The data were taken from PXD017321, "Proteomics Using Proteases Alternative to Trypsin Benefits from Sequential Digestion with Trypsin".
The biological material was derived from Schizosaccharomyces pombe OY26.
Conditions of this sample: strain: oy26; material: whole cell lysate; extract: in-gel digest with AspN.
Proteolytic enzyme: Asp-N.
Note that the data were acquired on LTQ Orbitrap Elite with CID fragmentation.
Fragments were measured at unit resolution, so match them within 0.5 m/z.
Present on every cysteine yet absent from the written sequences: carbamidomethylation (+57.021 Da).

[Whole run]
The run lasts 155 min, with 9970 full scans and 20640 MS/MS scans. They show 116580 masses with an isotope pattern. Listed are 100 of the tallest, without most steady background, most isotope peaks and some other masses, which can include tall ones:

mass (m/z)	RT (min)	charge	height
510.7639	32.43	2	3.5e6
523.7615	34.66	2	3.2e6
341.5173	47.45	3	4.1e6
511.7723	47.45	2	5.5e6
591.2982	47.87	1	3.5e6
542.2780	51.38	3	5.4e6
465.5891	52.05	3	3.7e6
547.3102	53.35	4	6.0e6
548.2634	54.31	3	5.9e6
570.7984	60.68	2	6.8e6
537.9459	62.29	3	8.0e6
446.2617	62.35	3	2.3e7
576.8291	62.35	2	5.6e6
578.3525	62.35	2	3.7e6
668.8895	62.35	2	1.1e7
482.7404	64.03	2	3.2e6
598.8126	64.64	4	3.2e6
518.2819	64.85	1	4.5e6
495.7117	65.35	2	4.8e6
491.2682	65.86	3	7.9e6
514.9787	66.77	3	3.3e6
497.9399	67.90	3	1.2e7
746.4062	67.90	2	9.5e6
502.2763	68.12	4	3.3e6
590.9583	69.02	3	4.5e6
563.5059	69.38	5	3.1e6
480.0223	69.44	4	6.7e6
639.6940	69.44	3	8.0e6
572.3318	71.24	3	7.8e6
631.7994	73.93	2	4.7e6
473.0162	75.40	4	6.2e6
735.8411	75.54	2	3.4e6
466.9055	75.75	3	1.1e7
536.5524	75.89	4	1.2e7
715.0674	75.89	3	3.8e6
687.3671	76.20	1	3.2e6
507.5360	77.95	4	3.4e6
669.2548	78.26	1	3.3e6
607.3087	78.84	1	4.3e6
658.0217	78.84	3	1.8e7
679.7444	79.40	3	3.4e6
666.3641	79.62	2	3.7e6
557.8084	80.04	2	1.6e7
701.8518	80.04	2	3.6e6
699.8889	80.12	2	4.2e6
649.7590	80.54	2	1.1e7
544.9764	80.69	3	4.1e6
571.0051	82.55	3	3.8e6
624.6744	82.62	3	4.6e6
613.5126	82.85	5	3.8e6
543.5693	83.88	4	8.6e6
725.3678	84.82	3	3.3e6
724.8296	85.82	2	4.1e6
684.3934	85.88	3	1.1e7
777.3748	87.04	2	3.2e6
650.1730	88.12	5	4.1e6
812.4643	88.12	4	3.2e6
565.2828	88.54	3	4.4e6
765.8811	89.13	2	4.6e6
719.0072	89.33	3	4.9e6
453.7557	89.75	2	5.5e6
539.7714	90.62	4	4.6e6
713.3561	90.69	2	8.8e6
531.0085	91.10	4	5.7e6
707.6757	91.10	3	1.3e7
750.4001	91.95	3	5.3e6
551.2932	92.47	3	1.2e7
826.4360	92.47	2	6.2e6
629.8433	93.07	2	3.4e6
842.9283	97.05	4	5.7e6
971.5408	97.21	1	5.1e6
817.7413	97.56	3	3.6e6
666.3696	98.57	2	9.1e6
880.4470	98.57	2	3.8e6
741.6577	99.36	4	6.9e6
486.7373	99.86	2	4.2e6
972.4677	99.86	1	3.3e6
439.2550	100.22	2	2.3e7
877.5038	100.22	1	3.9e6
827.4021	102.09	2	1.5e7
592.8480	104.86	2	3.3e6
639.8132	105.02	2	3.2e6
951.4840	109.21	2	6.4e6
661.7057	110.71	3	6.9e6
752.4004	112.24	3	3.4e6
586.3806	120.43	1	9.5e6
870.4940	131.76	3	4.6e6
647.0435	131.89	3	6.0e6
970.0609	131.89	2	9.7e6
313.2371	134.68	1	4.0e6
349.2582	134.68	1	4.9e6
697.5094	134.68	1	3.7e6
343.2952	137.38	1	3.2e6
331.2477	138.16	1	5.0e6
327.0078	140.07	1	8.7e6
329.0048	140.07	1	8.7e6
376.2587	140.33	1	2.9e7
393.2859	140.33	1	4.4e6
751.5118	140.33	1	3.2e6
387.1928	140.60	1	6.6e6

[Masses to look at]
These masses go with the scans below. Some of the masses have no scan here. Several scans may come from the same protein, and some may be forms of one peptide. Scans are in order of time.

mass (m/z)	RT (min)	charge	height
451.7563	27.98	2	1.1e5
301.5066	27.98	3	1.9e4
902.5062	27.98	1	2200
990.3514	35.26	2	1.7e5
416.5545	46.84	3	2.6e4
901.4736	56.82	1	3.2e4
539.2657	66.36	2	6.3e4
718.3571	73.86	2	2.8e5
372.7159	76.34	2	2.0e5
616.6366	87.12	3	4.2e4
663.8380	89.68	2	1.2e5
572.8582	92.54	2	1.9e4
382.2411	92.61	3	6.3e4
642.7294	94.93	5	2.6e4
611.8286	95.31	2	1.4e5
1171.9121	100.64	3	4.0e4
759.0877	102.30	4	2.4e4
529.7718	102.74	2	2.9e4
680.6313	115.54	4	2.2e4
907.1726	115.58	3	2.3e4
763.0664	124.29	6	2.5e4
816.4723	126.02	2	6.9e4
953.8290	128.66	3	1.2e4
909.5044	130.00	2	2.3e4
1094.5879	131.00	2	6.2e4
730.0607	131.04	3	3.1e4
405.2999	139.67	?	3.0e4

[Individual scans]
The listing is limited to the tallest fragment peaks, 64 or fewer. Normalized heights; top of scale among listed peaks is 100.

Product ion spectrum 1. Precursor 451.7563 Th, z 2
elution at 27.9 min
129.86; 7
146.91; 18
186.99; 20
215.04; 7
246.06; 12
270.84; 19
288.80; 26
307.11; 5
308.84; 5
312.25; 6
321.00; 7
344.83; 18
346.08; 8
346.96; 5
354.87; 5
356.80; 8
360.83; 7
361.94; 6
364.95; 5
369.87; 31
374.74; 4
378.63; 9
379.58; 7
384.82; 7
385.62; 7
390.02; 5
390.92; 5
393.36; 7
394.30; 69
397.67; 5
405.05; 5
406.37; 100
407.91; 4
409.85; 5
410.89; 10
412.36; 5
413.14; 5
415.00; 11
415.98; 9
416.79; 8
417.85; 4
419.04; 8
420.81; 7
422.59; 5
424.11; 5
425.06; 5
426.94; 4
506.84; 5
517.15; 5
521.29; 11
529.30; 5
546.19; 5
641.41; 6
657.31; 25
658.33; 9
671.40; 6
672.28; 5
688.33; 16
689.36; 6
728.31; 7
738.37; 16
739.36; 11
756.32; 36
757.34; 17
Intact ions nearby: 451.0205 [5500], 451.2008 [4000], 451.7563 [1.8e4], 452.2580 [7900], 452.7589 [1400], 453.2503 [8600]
Proposed peptide: DVARSKVQ [almost certain, 98%]
Peaks accounted for: y1 146.91; a2 186.99; b2 215.04; y2 246.06; y6 2+ 344.83; b7 2+ 378.63; y7 2+ 394.30; b4-H2O 424.11; b4-NH3 425.06; b5 529.30; b6 657.31; b6 M+1 658.33; y6-NH3 671.40; y6 688.33; y6 M+1 689.36; b7-H2O 738.37; b7 756.32; b7 M+1 757.34

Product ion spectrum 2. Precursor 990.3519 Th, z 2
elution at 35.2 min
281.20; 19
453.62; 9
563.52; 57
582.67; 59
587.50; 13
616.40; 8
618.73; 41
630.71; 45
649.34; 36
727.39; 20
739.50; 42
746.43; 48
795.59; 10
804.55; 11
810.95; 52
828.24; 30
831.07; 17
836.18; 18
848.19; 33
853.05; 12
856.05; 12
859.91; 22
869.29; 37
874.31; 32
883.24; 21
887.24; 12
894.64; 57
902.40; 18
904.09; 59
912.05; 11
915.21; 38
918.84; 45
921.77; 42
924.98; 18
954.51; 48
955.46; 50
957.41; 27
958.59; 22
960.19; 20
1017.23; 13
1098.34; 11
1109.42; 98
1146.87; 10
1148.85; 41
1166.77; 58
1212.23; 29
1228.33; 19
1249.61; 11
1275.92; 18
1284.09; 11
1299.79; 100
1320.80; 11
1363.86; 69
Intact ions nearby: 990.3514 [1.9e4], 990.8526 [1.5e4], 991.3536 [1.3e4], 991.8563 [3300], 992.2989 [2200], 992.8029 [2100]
Proposed peptide: no reliable match

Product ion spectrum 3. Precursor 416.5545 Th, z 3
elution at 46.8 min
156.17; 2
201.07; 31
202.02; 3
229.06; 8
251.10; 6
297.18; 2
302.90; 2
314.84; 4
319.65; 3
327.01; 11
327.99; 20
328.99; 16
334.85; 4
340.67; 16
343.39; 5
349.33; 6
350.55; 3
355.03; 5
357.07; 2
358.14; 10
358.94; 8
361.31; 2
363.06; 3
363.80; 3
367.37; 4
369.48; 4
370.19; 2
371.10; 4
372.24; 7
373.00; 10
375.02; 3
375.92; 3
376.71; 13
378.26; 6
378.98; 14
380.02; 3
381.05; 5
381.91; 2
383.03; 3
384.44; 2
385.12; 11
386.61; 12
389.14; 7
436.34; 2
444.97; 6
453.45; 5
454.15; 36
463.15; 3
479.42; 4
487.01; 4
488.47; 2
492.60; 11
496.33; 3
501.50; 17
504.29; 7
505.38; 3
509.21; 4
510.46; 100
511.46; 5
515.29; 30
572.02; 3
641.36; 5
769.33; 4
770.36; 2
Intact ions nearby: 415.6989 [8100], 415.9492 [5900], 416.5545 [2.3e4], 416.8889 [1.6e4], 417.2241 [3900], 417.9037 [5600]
Proposed peptide: DIIHQHSERL [almost certain, 99%]
Peaks accounted for: a2 201.07; b2 229.06; y8 3+ 340.67; b6 2+ or b9 3+ 373.00; y6 2+ 385.12; y7 2+ 454.15; y8-H2O 2+ 501.50; y4 504.29; y4 M+1 505.38; y8 2+ 510.46; y5 641.36; y6 769.33; y6 M+1 770.36

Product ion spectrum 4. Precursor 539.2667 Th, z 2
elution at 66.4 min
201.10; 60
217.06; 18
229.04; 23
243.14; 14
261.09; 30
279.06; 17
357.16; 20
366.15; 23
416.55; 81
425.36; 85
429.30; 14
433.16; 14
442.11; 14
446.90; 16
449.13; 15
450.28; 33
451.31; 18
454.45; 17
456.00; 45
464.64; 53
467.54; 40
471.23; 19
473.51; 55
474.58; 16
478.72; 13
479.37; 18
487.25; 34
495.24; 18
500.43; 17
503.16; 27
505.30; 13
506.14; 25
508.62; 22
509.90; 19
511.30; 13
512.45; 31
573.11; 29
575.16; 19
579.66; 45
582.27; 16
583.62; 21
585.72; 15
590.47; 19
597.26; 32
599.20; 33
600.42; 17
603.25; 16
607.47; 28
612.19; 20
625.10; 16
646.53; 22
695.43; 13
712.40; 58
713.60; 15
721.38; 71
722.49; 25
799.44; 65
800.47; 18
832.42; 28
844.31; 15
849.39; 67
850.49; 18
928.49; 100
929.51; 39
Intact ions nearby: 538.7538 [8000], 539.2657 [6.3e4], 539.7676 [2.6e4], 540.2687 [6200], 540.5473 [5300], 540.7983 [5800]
Proposed peptide: DIQNKLSEM [almost certain, 99%]
Peaks accounted for: a2 201.10; b2 229.04; y2-H2O 261.09; y2 279.06; b3 357.16; y3 366.15; y7 2+ 425.36; b4 471.23; y4 479.37; b5-NH3 582.27; b5 599.20; b6-NH3 695.43; b6 712.40; b6 M+1 713.60; y6 721.38; y6 M+1 722.49; b7 799.44; b7 M+1 800.47; y7-NH3 832.42; y7 849.39; y7 M+1 850.49; b8 928.49; b8 M+1 929.51

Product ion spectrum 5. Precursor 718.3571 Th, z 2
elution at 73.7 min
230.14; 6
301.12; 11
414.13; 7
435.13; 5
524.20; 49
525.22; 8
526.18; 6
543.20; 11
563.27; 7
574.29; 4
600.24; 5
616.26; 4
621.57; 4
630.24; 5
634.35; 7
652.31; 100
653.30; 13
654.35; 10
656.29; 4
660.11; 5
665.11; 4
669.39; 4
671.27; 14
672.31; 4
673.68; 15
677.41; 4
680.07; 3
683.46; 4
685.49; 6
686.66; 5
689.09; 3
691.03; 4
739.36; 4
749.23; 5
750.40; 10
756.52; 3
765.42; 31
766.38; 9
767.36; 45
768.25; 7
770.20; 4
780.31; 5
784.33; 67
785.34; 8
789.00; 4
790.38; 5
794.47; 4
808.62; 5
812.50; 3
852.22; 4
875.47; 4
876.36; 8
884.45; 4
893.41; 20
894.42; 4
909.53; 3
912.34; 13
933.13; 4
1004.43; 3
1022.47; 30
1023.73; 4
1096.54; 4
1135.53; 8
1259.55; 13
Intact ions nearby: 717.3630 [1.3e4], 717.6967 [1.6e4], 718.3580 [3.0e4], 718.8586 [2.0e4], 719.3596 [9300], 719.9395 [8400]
Proposed peptide: DNALEQIKPSYSA [almost certain, 99%]
Peaks accounted for: b2 230.14; b3 301.12; b4 414.13; y5 524.20; b5 543.20; y6-H2O 634.35; y6 652.31; y6 M+1 653.30; b6 671.27; b6 M+1 672.31; b12 2+ 673.68; y7 765.42; b7-NH3 767.36; b7-NH3 M+1 768.25; b7 784.33; b7 M+1 785.34; y8-H2O 875.47; y8-NH3 876.36; a8 884.45; y8 893.41; b8 912.34; y9-H2O 1004.43; y9 1022.47; b10 1096.54; y10 1135.53; b11 1259.55

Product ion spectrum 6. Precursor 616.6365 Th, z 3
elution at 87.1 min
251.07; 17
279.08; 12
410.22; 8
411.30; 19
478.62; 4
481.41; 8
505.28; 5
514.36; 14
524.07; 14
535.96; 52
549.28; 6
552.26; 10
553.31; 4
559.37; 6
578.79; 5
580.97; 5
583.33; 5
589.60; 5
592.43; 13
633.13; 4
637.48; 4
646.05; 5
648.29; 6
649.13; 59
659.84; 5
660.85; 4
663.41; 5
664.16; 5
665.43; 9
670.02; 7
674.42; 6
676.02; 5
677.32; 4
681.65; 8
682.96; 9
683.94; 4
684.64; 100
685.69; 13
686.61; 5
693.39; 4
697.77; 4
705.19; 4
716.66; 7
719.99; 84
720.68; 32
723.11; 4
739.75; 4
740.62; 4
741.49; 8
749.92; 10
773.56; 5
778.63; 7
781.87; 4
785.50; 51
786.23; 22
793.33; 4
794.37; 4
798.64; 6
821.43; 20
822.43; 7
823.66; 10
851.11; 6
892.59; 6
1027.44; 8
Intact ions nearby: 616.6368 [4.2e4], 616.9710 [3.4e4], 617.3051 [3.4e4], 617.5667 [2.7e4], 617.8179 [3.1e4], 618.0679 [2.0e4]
Proposed peptide: DYMAALIPCIKERMH [almost certain, 98%]
Peaks accounted for: a2 251.07; b2 279.08; b3 410.22; b4 481.41; y13 3+ 524.07; y8 2+ 535.96; b5 552.26; b5 M+1 553.31; y9 2+ 592.43; y10 2+ 649.13; b6 665.43; y11 2+ 684.64; y12 2+ 719.99; b7 778.63; y13 2+ 785.50

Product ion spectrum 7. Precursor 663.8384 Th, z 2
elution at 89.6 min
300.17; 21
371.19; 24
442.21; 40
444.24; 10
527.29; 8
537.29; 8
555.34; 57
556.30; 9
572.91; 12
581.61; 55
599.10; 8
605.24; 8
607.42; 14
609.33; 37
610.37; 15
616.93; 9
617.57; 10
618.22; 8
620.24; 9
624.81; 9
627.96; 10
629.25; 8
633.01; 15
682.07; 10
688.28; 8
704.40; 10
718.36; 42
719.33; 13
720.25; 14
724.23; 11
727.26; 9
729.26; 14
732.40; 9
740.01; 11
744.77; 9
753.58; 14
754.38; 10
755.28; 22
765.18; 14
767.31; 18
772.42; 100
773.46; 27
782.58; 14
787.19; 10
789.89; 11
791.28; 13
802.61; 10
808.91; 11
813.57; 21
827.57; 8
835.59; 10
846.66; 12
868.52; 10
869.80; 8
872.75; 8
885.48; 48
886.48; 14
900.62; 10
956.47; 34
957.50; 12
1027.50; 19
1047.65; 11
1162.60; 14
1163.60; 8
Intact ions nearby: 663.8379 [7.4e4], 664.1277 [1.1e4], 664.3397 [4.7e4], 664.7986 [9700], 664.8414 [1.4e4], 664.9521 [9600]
Proposed peptide: DALAALYKSNNF [almost certain, 99%]
Peaks accounted for: b3 300.17; b4 371.19; b5 442.21; a6 527.29; b6-H2O 537.29; b6 555.34; b6 M+1 556.30; b11 2+ 581.61; y5 609.33; y5 M+1 610.37; b7 718.36; b7 M+1 719.33; y6 772.42; y6 M+1 773.46; y7 885.48; y7 M+1 886.48; y8 956.47; y8 M+1 957.50; y9 1027.50; b10 1047.65

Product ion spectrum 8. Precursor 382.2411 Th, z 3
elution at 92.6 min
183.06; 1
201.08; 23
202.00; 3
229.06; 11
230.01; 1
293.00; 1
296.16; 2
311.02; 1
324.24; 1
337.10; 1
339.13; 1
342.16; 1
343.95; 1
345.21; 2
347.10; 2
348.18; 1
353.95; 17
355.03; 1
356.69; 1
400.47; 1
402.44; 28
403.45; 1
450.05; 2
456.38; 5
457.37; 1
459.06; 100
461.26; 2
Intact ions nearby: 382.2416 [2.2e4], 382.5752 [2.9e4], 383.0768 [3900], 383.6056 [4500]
Proposed peptide: DIIPHIPKLV [almost certain, 99%]
Peaks accounted for: a2 201.08; b2 229.06; y6 2+ 353.95; y7 2+ 402.44; y4 456.38; y4 M+1 457.37; y8 2+ 459.06

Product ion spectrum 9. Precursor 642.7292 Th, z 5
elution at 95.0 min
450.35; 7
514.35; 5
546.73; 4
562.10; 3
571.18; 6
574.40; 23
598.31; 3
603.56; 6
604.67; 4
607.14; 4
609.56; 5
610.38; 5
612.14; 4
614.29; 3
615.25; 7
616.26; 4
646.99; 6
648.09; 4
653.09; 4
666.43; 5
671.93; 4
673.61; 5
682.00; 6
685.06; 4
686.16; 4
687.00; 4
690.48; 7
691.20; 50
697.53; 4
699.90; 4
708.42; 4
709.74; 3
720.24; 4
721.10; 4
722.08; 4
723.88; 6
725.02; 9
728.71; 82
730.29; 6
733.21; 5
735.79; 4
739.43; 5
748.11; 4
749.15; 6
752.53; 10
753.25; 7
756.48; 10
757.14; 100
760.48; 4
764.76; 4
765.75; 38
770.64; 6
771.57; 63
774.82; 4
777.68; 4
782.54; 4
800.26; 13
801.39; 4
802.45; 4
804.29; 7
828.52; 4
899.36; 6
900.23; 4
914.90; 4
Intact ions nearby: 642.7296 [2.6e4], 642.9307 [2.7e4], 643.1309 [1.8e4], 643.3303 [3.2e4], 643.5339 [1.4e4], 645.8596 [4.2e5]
Proposed peptide: DAGAREEAVQLIQNELEKQFKEREEHL [highly likely, 90%]
Peaks accounted for: y17 3+ 728.71; y18 3+ 771.57; b8 800.26; b8 M+1 801.39; b9 899.36; b9 M+1 900.23

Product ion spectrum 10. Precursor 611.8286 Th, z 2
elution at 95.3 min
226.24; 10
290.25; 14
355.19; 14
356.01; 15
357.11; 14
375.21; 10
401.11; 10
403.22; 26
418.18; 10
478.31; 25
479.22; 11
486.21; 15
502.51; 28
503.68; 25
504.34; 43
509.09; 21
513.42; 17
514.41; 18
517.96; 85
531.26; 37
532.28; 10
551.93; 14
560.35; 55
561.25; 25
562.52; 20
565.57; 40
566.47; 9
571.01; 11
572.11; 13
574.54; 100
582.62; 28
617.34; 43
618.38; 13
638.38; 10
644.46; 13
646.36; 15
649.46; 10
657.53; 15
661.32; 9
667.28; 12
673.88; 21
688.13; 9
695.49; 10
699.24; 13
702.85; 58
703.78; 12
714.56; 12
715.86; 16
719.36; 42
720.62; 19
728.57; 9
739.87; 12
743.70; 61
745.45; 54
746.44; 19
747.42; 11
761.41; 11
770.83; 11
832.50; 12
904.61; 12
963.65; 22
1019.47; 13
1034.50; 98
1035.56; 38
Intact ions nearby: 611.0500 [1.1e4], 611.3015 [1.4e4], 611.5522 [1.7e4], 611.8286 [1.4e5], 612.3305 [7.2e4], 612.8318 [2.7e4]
Proposed peptide: DKFLIQSMAIG [almost certain, 99%]
Peaks accounted for: b2-H2O 226.24; y5 478.31; y5 M+1 479.22; b4-H2O 486.21; b4 504.34; b9 2+ 517.96; b10 2+ 574.54; b5 617.34; b5 M+1 618.38; y7 719.36; b6 745.45; b6 M+1 746.44; y8 or b7 832.50; b8 963.65; b9 1034.50; b9 M+1 1035.56

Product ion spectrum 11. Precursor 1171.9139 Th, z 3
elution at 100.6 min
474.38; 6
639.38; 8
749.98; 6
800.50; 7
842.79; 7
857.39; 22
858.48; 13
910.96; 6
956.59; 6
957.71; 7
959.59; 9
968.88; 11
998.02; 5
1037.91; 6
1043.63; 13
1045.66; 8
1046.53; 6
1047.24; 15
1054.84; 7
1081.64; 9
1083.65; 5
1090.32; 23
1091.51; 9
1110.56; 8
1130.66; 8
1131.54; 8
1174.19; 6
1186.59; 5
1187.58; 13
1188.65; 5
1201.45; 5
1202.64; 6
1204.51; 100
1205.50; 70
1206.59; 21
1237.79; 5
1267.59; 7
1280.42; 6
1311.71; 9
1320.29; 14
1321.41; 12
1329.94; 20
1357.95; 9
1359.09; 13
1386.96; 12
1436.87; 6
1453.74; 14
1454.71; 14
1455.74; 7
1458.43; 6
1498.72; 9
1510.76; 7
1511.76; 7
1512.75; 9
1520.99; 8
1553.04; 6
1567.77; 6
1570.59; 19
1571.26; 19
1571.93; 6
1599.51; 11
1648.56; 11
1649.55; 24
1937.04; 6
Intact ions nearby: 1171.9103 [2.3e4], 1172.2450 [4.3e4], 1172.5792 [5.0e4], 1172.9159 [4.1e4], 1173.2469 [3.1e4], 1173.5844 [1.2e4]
Proposed peptide: DKQVENTSTSNPPVSVEGSENLASSVGGPTAVGVSL [highly likely, 90%]
Peaks accounted for: y5 474.38; y9 800.50; y10 857.39; y10 M+1 858.48; y11 956.59; y12 or b20 2+ 1043.63; b10 1090.32; b10 M+1 1091.51; y13 1130.66; b11-H2O 1186.59; b11-NH3 1187.58; b11-NH3 M+1 1188.65; y14 1201.45; b11 1204.51; b11 M+1 1205.50; b26-H2O 2+ 1320.29; b27 2+ 1357.95; b31 2+ 1520.99; b15-NH3 1567.77; b32 2+ 1570.59; b34 2+ 1648.56

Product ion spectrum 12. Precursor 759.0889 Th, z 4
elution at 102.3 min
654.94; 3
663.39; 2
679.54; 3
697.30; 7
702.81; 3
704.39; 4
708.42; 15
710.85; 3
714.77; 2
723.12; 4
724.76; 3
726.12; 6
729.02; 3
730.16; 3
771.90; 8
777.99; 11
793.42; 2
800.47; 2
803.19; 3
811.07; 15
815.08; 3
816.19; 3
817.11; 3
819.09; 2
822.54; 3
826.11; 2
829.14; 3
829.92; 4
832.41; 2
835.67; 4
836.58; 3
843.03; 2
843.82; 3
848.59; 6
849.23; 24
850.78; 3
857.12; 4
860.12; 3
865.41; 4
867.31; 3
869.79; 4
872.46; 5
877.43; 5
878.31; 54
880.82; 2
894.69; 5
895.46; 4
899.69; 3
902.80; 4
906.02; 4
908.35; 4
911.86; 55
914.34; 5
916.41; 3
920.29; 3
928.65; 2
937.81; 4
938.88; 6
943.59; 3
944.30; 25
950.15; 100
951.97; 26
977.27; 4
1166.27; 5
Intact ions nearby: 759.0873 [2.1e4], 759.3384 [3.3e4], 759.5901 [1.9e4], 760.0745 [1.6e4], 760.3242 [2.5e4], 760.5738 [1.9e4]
Proposed peptide: DADTSNVENYHEFWTEMEKQGRSIF [almost certain, 99%]
Peaks accounted for: y18 3+ 777.99; y19 3+ 811.07; b8 832.41; y22 3+ 911.86; y23 3+ 950.15

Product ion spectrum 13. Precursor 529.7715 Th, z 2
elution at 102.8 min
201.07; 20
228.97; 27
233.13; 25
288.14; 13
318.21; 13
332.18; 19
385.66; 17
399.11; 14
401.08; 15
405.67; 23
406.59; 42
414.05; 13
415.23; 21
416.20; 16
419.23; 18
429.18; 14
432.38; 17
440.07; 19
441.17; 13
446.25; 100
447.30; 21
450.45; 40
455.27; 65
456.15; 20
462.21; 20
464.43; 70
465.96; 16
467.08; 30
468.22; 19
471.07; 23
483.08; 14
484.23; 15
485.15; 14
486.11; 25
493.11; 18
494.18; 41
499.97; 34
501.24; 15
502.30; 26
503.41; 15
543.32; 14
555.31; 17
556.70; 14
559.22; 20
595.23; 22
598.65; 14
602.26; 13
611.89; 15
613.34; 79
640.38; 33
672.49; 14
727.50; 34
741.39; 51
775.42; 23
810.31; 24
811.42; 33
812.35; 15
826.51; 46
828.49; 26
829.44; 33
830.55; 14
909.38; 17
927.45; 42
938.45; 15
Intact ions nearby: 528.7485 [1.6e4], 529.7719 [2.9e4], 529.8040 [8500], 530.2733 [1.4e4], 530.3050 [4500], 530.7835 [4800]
Proposed peptide: DDTPALQSVL [almost certain, 98%]
Peaks accounted for: y3 318.21; b3 332.18; b4 429.18; y4 446.25; y4 M+1 447.30; y5 559.22; b6-H2O 595.23; b6 613.34; y7 727.50; b7 741.39; y8 828.49; b9-H2O 909.38; b9 927.45

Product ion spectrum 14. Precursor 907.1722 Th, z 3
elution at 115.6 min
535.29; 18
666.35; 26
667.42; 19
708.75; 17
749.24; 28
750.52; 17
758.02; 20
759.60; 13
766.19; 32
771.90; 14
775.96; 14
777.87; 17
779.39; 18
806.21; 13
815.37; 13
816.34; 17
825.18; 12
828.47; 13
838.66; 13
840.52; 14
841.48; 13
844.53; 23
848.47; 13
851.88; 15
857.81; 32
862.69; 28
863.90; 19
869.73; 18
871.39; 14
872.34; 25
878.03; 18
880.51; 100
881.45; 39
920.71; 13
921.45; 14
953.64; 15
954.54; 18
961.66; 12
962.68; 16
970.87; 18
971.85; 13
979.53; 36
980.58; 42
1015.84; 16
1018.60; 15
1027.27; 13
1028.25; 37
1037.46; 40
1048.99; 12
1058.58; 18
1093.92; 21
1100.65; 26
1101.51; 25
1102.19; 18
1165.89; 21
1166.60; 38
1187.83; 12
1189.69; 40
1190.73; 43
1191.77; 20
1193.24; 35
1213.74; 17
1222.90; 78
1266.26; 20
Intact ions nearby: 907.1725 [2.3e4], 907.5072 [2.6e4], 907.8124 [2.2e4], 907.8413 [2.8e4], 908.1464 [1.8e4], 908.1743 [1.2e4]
Proposed peptide: DVGKKIAQLFSNDNPLVTLKTTGFL [highly likely, 90%]
Peaks accounted for: y6 666.35; b14 2+ 766.19; y7 779.39; b8 840.52; y8 880.51; y8 M+1 881.45; b17 2+ 920.71; b9 953.64; y9 979.53; b10 1100.65; y11 1189.69

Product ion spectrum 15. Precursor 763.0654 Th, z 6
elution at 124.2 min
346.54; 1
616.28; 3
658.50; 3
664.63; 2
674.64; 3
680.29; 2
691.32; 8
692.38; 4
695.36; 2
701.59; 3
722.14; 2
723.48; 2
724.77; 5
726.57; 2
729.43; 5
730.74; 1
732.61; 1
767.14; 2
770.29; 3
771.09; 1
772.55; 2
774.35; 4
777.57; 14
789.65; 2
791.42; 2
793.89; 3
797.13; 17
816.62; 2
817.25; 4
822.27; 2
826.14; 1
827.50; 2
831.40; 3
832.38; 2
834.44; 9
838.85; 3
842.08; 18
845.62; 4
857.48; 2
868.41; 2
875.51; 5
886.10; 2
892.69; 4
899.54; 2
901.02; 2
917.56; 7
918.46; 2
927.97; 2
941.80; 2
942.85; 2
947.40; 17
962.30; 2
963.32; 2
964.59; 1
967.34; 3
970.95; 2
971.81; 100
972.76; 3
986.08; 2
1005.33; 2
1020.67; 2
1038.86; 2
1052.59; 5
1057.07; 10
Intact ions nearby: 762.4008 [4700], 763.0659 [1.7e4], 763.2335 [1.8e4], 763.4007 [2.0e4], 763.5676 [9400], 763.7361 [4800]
Proposed peptide: no confident match

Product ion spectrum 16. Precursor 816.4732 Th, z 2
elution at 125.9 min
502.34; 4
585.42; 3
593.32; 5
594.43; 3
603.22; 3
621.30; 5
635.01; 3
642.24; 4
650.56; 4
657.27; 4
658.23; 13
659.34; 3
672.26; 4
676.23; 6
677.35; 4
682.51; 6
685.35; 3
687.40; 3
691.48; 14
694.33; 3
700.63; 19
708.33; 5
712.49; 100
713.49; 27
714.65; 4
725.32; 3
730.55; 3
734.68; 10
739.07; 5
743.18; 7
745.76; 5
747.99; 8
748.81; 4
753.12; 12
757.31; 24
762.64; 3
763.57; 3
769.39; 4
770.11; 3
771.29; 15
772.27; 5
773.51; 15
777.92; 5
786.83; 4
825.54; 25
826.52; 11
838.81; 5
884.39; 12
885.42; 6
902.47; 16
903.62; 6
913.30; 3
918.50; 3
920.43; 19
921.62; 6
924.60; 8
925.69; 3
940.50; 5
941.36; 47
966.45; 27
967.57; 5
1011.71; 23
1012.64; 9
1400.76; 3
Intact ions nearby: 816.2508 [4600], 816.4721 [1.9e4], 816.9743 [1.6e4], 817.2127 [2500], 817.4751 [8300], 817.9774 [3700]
Proposed peptide: DFSTGISVIPIRLLT [almost certain, 99%]
Peaks accounted for: y4 502.34; a6 593.32; b6-H2O 603.22; b6 621.30; b13 2+ 700.63; b7 708.33; y6 712.49; y6 M+1 713.49; y7 825.54; y7 M+1 826.52; b9-H2O 902.47; b9-H2O M+1 903.62; b9 920.43; b9 M+1 921.62; y8 924.60; y8 M+1 925.69; y9 1011.71; y9 M+1 1012.64

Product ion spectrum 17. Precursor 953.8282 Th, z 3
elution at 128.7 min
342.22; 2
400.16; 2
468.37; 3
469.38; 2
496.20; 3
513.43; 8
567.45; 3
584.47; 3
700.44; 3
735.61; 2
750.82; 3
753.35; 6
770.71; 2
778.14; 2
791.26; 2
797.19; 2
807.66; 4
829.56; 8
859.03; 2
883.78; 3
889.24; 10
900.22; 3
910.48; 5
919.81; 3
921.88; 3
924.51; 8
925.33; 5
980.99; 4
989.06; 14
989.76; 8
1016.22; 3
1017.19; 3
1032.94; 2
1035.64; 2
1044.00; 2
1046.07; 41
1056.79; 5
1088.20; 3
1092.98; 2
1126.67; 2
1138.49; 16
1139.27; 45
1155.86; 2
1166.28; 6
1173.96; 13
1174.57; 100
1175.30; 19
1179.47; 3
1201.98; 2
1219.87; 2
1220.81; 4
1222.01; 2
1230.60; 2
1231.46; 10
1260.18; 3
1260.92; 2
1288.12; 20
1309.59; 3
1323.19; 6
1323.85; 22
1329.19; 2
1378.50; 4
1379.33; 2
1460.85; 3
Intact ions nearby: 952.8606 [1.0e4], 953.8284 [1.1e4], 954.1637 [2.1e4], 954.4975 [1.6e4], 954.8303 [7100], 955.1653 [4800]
Proposed peptide: DVANIAWLEAYLTSQKNITCLIVSH [almost certain, 99%]
Peaks accounted for: y3 342.22; b4 400.16; b5 513.43; b6-NH3 567.45; b6 584.47; y12 2+ 700.44; b7 770.71; y14 2+ 807.66; y7 829.56; b8 883.78; y15 2+ 889.24; y17 2+ 989.06; b18 2+ 1016.22; y9 1056.79; y19 2+ or b20-NH3 2+ 1138.49; y20 2+ 1174.57; y22 2+ 1288.12; b23 2+ 1309.59; b13 1460.85

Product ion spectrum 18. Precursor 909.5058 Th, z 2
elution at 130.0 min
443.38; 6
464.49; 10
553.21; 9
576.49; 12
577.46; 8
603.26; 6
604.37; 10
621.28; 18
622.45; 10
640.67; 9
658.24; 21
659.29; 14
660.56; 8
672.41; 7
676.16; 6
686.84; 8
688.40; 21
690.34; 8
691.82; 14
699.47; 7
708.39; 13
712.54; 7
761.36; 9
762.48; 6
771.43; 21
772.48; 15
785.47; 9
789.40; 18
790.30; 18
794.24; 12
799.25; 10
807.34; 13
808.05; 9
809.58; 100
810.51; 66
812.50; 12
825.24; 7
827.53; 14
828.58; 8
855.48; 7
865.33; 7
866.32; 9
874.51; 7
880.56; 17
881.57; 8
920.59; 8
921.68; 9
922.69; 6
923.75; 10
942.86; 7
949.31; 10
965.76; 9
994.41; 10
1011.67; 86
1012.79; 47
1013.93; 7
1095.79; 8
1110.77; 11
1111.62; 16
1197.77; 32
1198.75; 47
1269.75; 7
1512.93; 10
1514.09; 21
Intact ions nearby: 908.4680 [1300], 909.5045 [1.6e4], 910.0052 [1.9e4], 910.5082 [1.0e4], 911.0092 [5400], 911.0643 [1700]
Relative to scan 16, the neutral mass is about 186.07 Da heavier. Shared peaks include that scan's b6, b7 and b9. Shifted by that mass: that scan's y4 to 688.40 (y6 here), y7 to 1011.67 (y9 here), y8 to 1110.77 (y10 here), y9 to 1197.77 (y11 here).
Proposed peptide: DFSTGISVIPIRLLTDA [highly likely, 90%]
Peaks accounted for: b6-H2O 603.26; b6 621.28; y6 688.40; b7-H2O 690.34; b7 708.39; b8-H2O 789.40; b8 807.34; y8-H2O 880.56; b9 920.59; y9 1011.67; y9 M+1 1012.79; y10 1110.77; y11 1197.77; b12-NH3 1269.75; b14 1512.93

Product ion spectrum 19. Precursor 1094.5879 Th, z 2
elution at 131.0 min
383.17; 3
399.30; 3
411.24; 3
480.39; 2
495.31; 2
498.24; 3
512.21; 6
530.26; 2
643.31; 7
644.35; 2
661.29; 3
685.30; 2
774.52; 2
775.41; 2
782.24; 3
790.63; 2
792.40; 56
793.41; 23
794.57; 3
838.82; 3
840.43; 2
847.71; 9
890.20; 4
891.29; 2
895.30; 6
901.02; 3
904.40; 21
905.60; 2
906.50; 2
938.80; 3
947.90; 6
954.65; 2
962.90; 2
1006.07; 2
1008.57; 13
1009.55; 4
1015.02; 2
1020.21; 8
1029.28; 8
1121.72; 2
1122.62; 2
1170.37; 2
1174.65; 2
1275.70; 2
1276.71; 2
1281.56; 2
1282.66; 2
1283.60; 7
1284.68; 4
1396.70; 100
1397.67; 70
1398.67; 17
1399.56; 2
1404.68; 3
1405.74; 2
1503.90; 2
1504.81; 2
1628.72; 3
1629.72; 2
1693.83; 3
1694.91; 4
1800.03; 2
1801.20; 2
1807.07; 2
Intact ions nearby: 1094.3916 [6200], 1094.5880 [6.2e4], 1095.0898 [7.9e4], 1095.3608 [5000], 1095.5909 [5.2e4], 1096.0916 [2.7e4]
Proposed peptide: DCLPAGAVETRLIPSLISYL [almost certain, 99%]
Peaks accounted for: y4 495.31; b7 685.30; y7-H2O 774.52; y7 792.40; y7 M+1 793.41; b16 2+ 847.71; b9-H2O 895.30; b17 2+ 904.40; b19 2+ 1029.28; y11 1275.70; y11 M+1 1276.71; b12 1283.60; b12 M+1 1284.68; b13 1396.70; b13 M+1 1397.67; y12 1404.68; y12 M+1 1405.74; y13 1503.90; y13 M+1 1504.81; b16 1693.83; b16 M+1 1694.91

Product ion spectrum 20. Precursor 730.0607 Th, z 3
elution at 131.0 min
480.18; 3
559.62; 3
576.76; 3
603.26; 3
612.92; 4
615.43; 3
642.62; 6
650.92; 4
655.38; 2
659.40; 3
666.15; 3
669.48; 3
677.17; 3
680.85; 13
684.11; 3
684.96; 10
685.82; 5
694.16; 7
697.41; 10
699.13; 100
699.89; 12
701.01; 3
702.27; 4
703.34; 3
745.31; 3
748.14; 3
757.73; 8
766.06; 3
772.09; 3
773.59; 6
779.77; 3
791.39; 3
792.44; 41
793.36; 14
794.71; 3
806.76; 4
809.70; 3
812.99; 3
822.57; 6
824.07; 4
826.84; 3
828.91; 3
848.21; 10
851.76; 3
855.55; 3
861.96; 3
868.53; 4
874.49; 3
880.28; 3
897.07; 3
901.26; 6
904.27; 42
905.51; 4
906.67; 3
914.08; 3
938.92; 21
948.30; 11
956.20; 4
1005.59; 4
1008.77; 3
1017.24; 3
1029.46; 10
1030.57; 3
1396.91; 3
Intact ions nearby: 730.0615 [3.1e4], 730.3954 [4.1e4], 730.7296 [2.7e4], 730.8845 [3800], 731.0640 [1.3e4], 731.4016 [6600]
Same neutral mass as scan 19, in a different charge state and at about the same time. Shared peaks include that scan's b17 2+, b19 2+ and y7.
Proposed peptide: DCLPAGAVETRLIPSLISYL [highly likely, 90%]
Peaks accounted for: b13 2+ 699.13; y7 792.44; y7 M+1 793.36; b17 2+ 904.27; b18-H2O 2+ or b18-NH3 2+ 938.92; y18-H2O 2+ 948.30; b19 2+ 1029.46

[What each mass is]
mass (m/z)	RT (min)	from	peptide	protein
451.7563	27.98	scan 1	DVARSKVQ	scs2
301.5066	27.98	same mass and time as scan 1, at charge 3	DVARSKVQ	scs2
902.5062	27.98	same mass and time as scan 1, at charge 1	DVARSKVQ	scs2
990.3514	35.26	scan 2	not assigned	-
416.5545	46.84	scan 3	DIIHQHSERL	SPBC29A3.09c
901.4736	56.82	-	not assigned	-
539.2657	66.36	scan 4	DIQNKLSEM	SPBC29A3.09c
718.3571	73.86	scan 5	DNALEQIKPSYSA	scs2
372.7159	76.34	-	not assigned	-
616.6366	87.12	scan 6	DYMAALIPCIKERMH	elf1
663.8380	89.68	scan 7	DALAALYKSNNF	elf1
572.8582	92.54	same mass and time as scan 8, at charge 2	DIIPHIPKLV	elf1
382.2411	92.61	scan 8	DIIPHIPKLV	elf1
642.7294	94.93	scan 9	DAGAREEAVQLIQNELEKQFKEREEHL	SPBC29A3.09c
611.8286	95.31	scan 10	DKFLIQSMAIG	scs2
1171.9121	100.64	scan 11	DKQVENTSTSNPPVSVEGSENLASSVGGPTAVGVSL	scs2
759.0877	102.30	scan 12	DADTSNVENYHEFWTEMEKQGRSIF	scs2
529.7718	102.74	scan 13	DDTPALQSVL	SPBC29A3.09c
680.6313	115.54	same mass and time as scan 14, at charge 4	DVGKKIAQLFSNDNPLVTLKTTGFL	elf1
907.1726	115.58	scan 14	DVGKKIAQLFSNDNPLVTLKTTGFL	elf1
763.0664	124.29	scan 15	not assigned	-
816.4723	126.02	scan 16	DFSTGISVIPIRLLT	seb1
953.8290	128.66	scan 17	DVANIAWLEAYLTSQKNITCLIVSH	elf1
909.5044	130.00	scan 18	DFSTGISVIPIRLLTDA	seb1
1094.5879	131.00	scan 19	DCLPAGAVETRLIPSLISYL	elf1
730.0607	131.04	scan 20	DCLPAGAVETRLIPSLISYL	elf1
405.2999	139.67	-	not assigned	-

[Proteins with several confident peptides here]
- Scans 1, 5, 10, 11 and 12: 5 peptides of Vesicle-associated membrane protein-associated protein scs2 (scs2, O60119). These scans cover residues 81-116, 134-169, 241-248 and 335-347 of its 383 residues.
- Scans 3, 4, 9 and 13: 4 peptides of Uncharacterized ABC transporter ATP-binding protein C29A3.09c (SPBC29A3.09c, O59672). These scans cover residues 48-74, 251-260, 317-325 and 420-429 of its 736 residues.
- Scans 6, 7, 8, 14, 17, 19 and 20: 6 peptides of mRNA export factor elf1 (elf1, O14134). These scans cover residues 33-57, 126-145, 175-189, 214-223, 377-388 and 594-618 of its 1057 residues.
- Scans 16 and 18: 2 peptides of Rpb7-binding protein seb1 (seb1, Q9UTE3). These scans cover residues 486-502 of its 620 residues.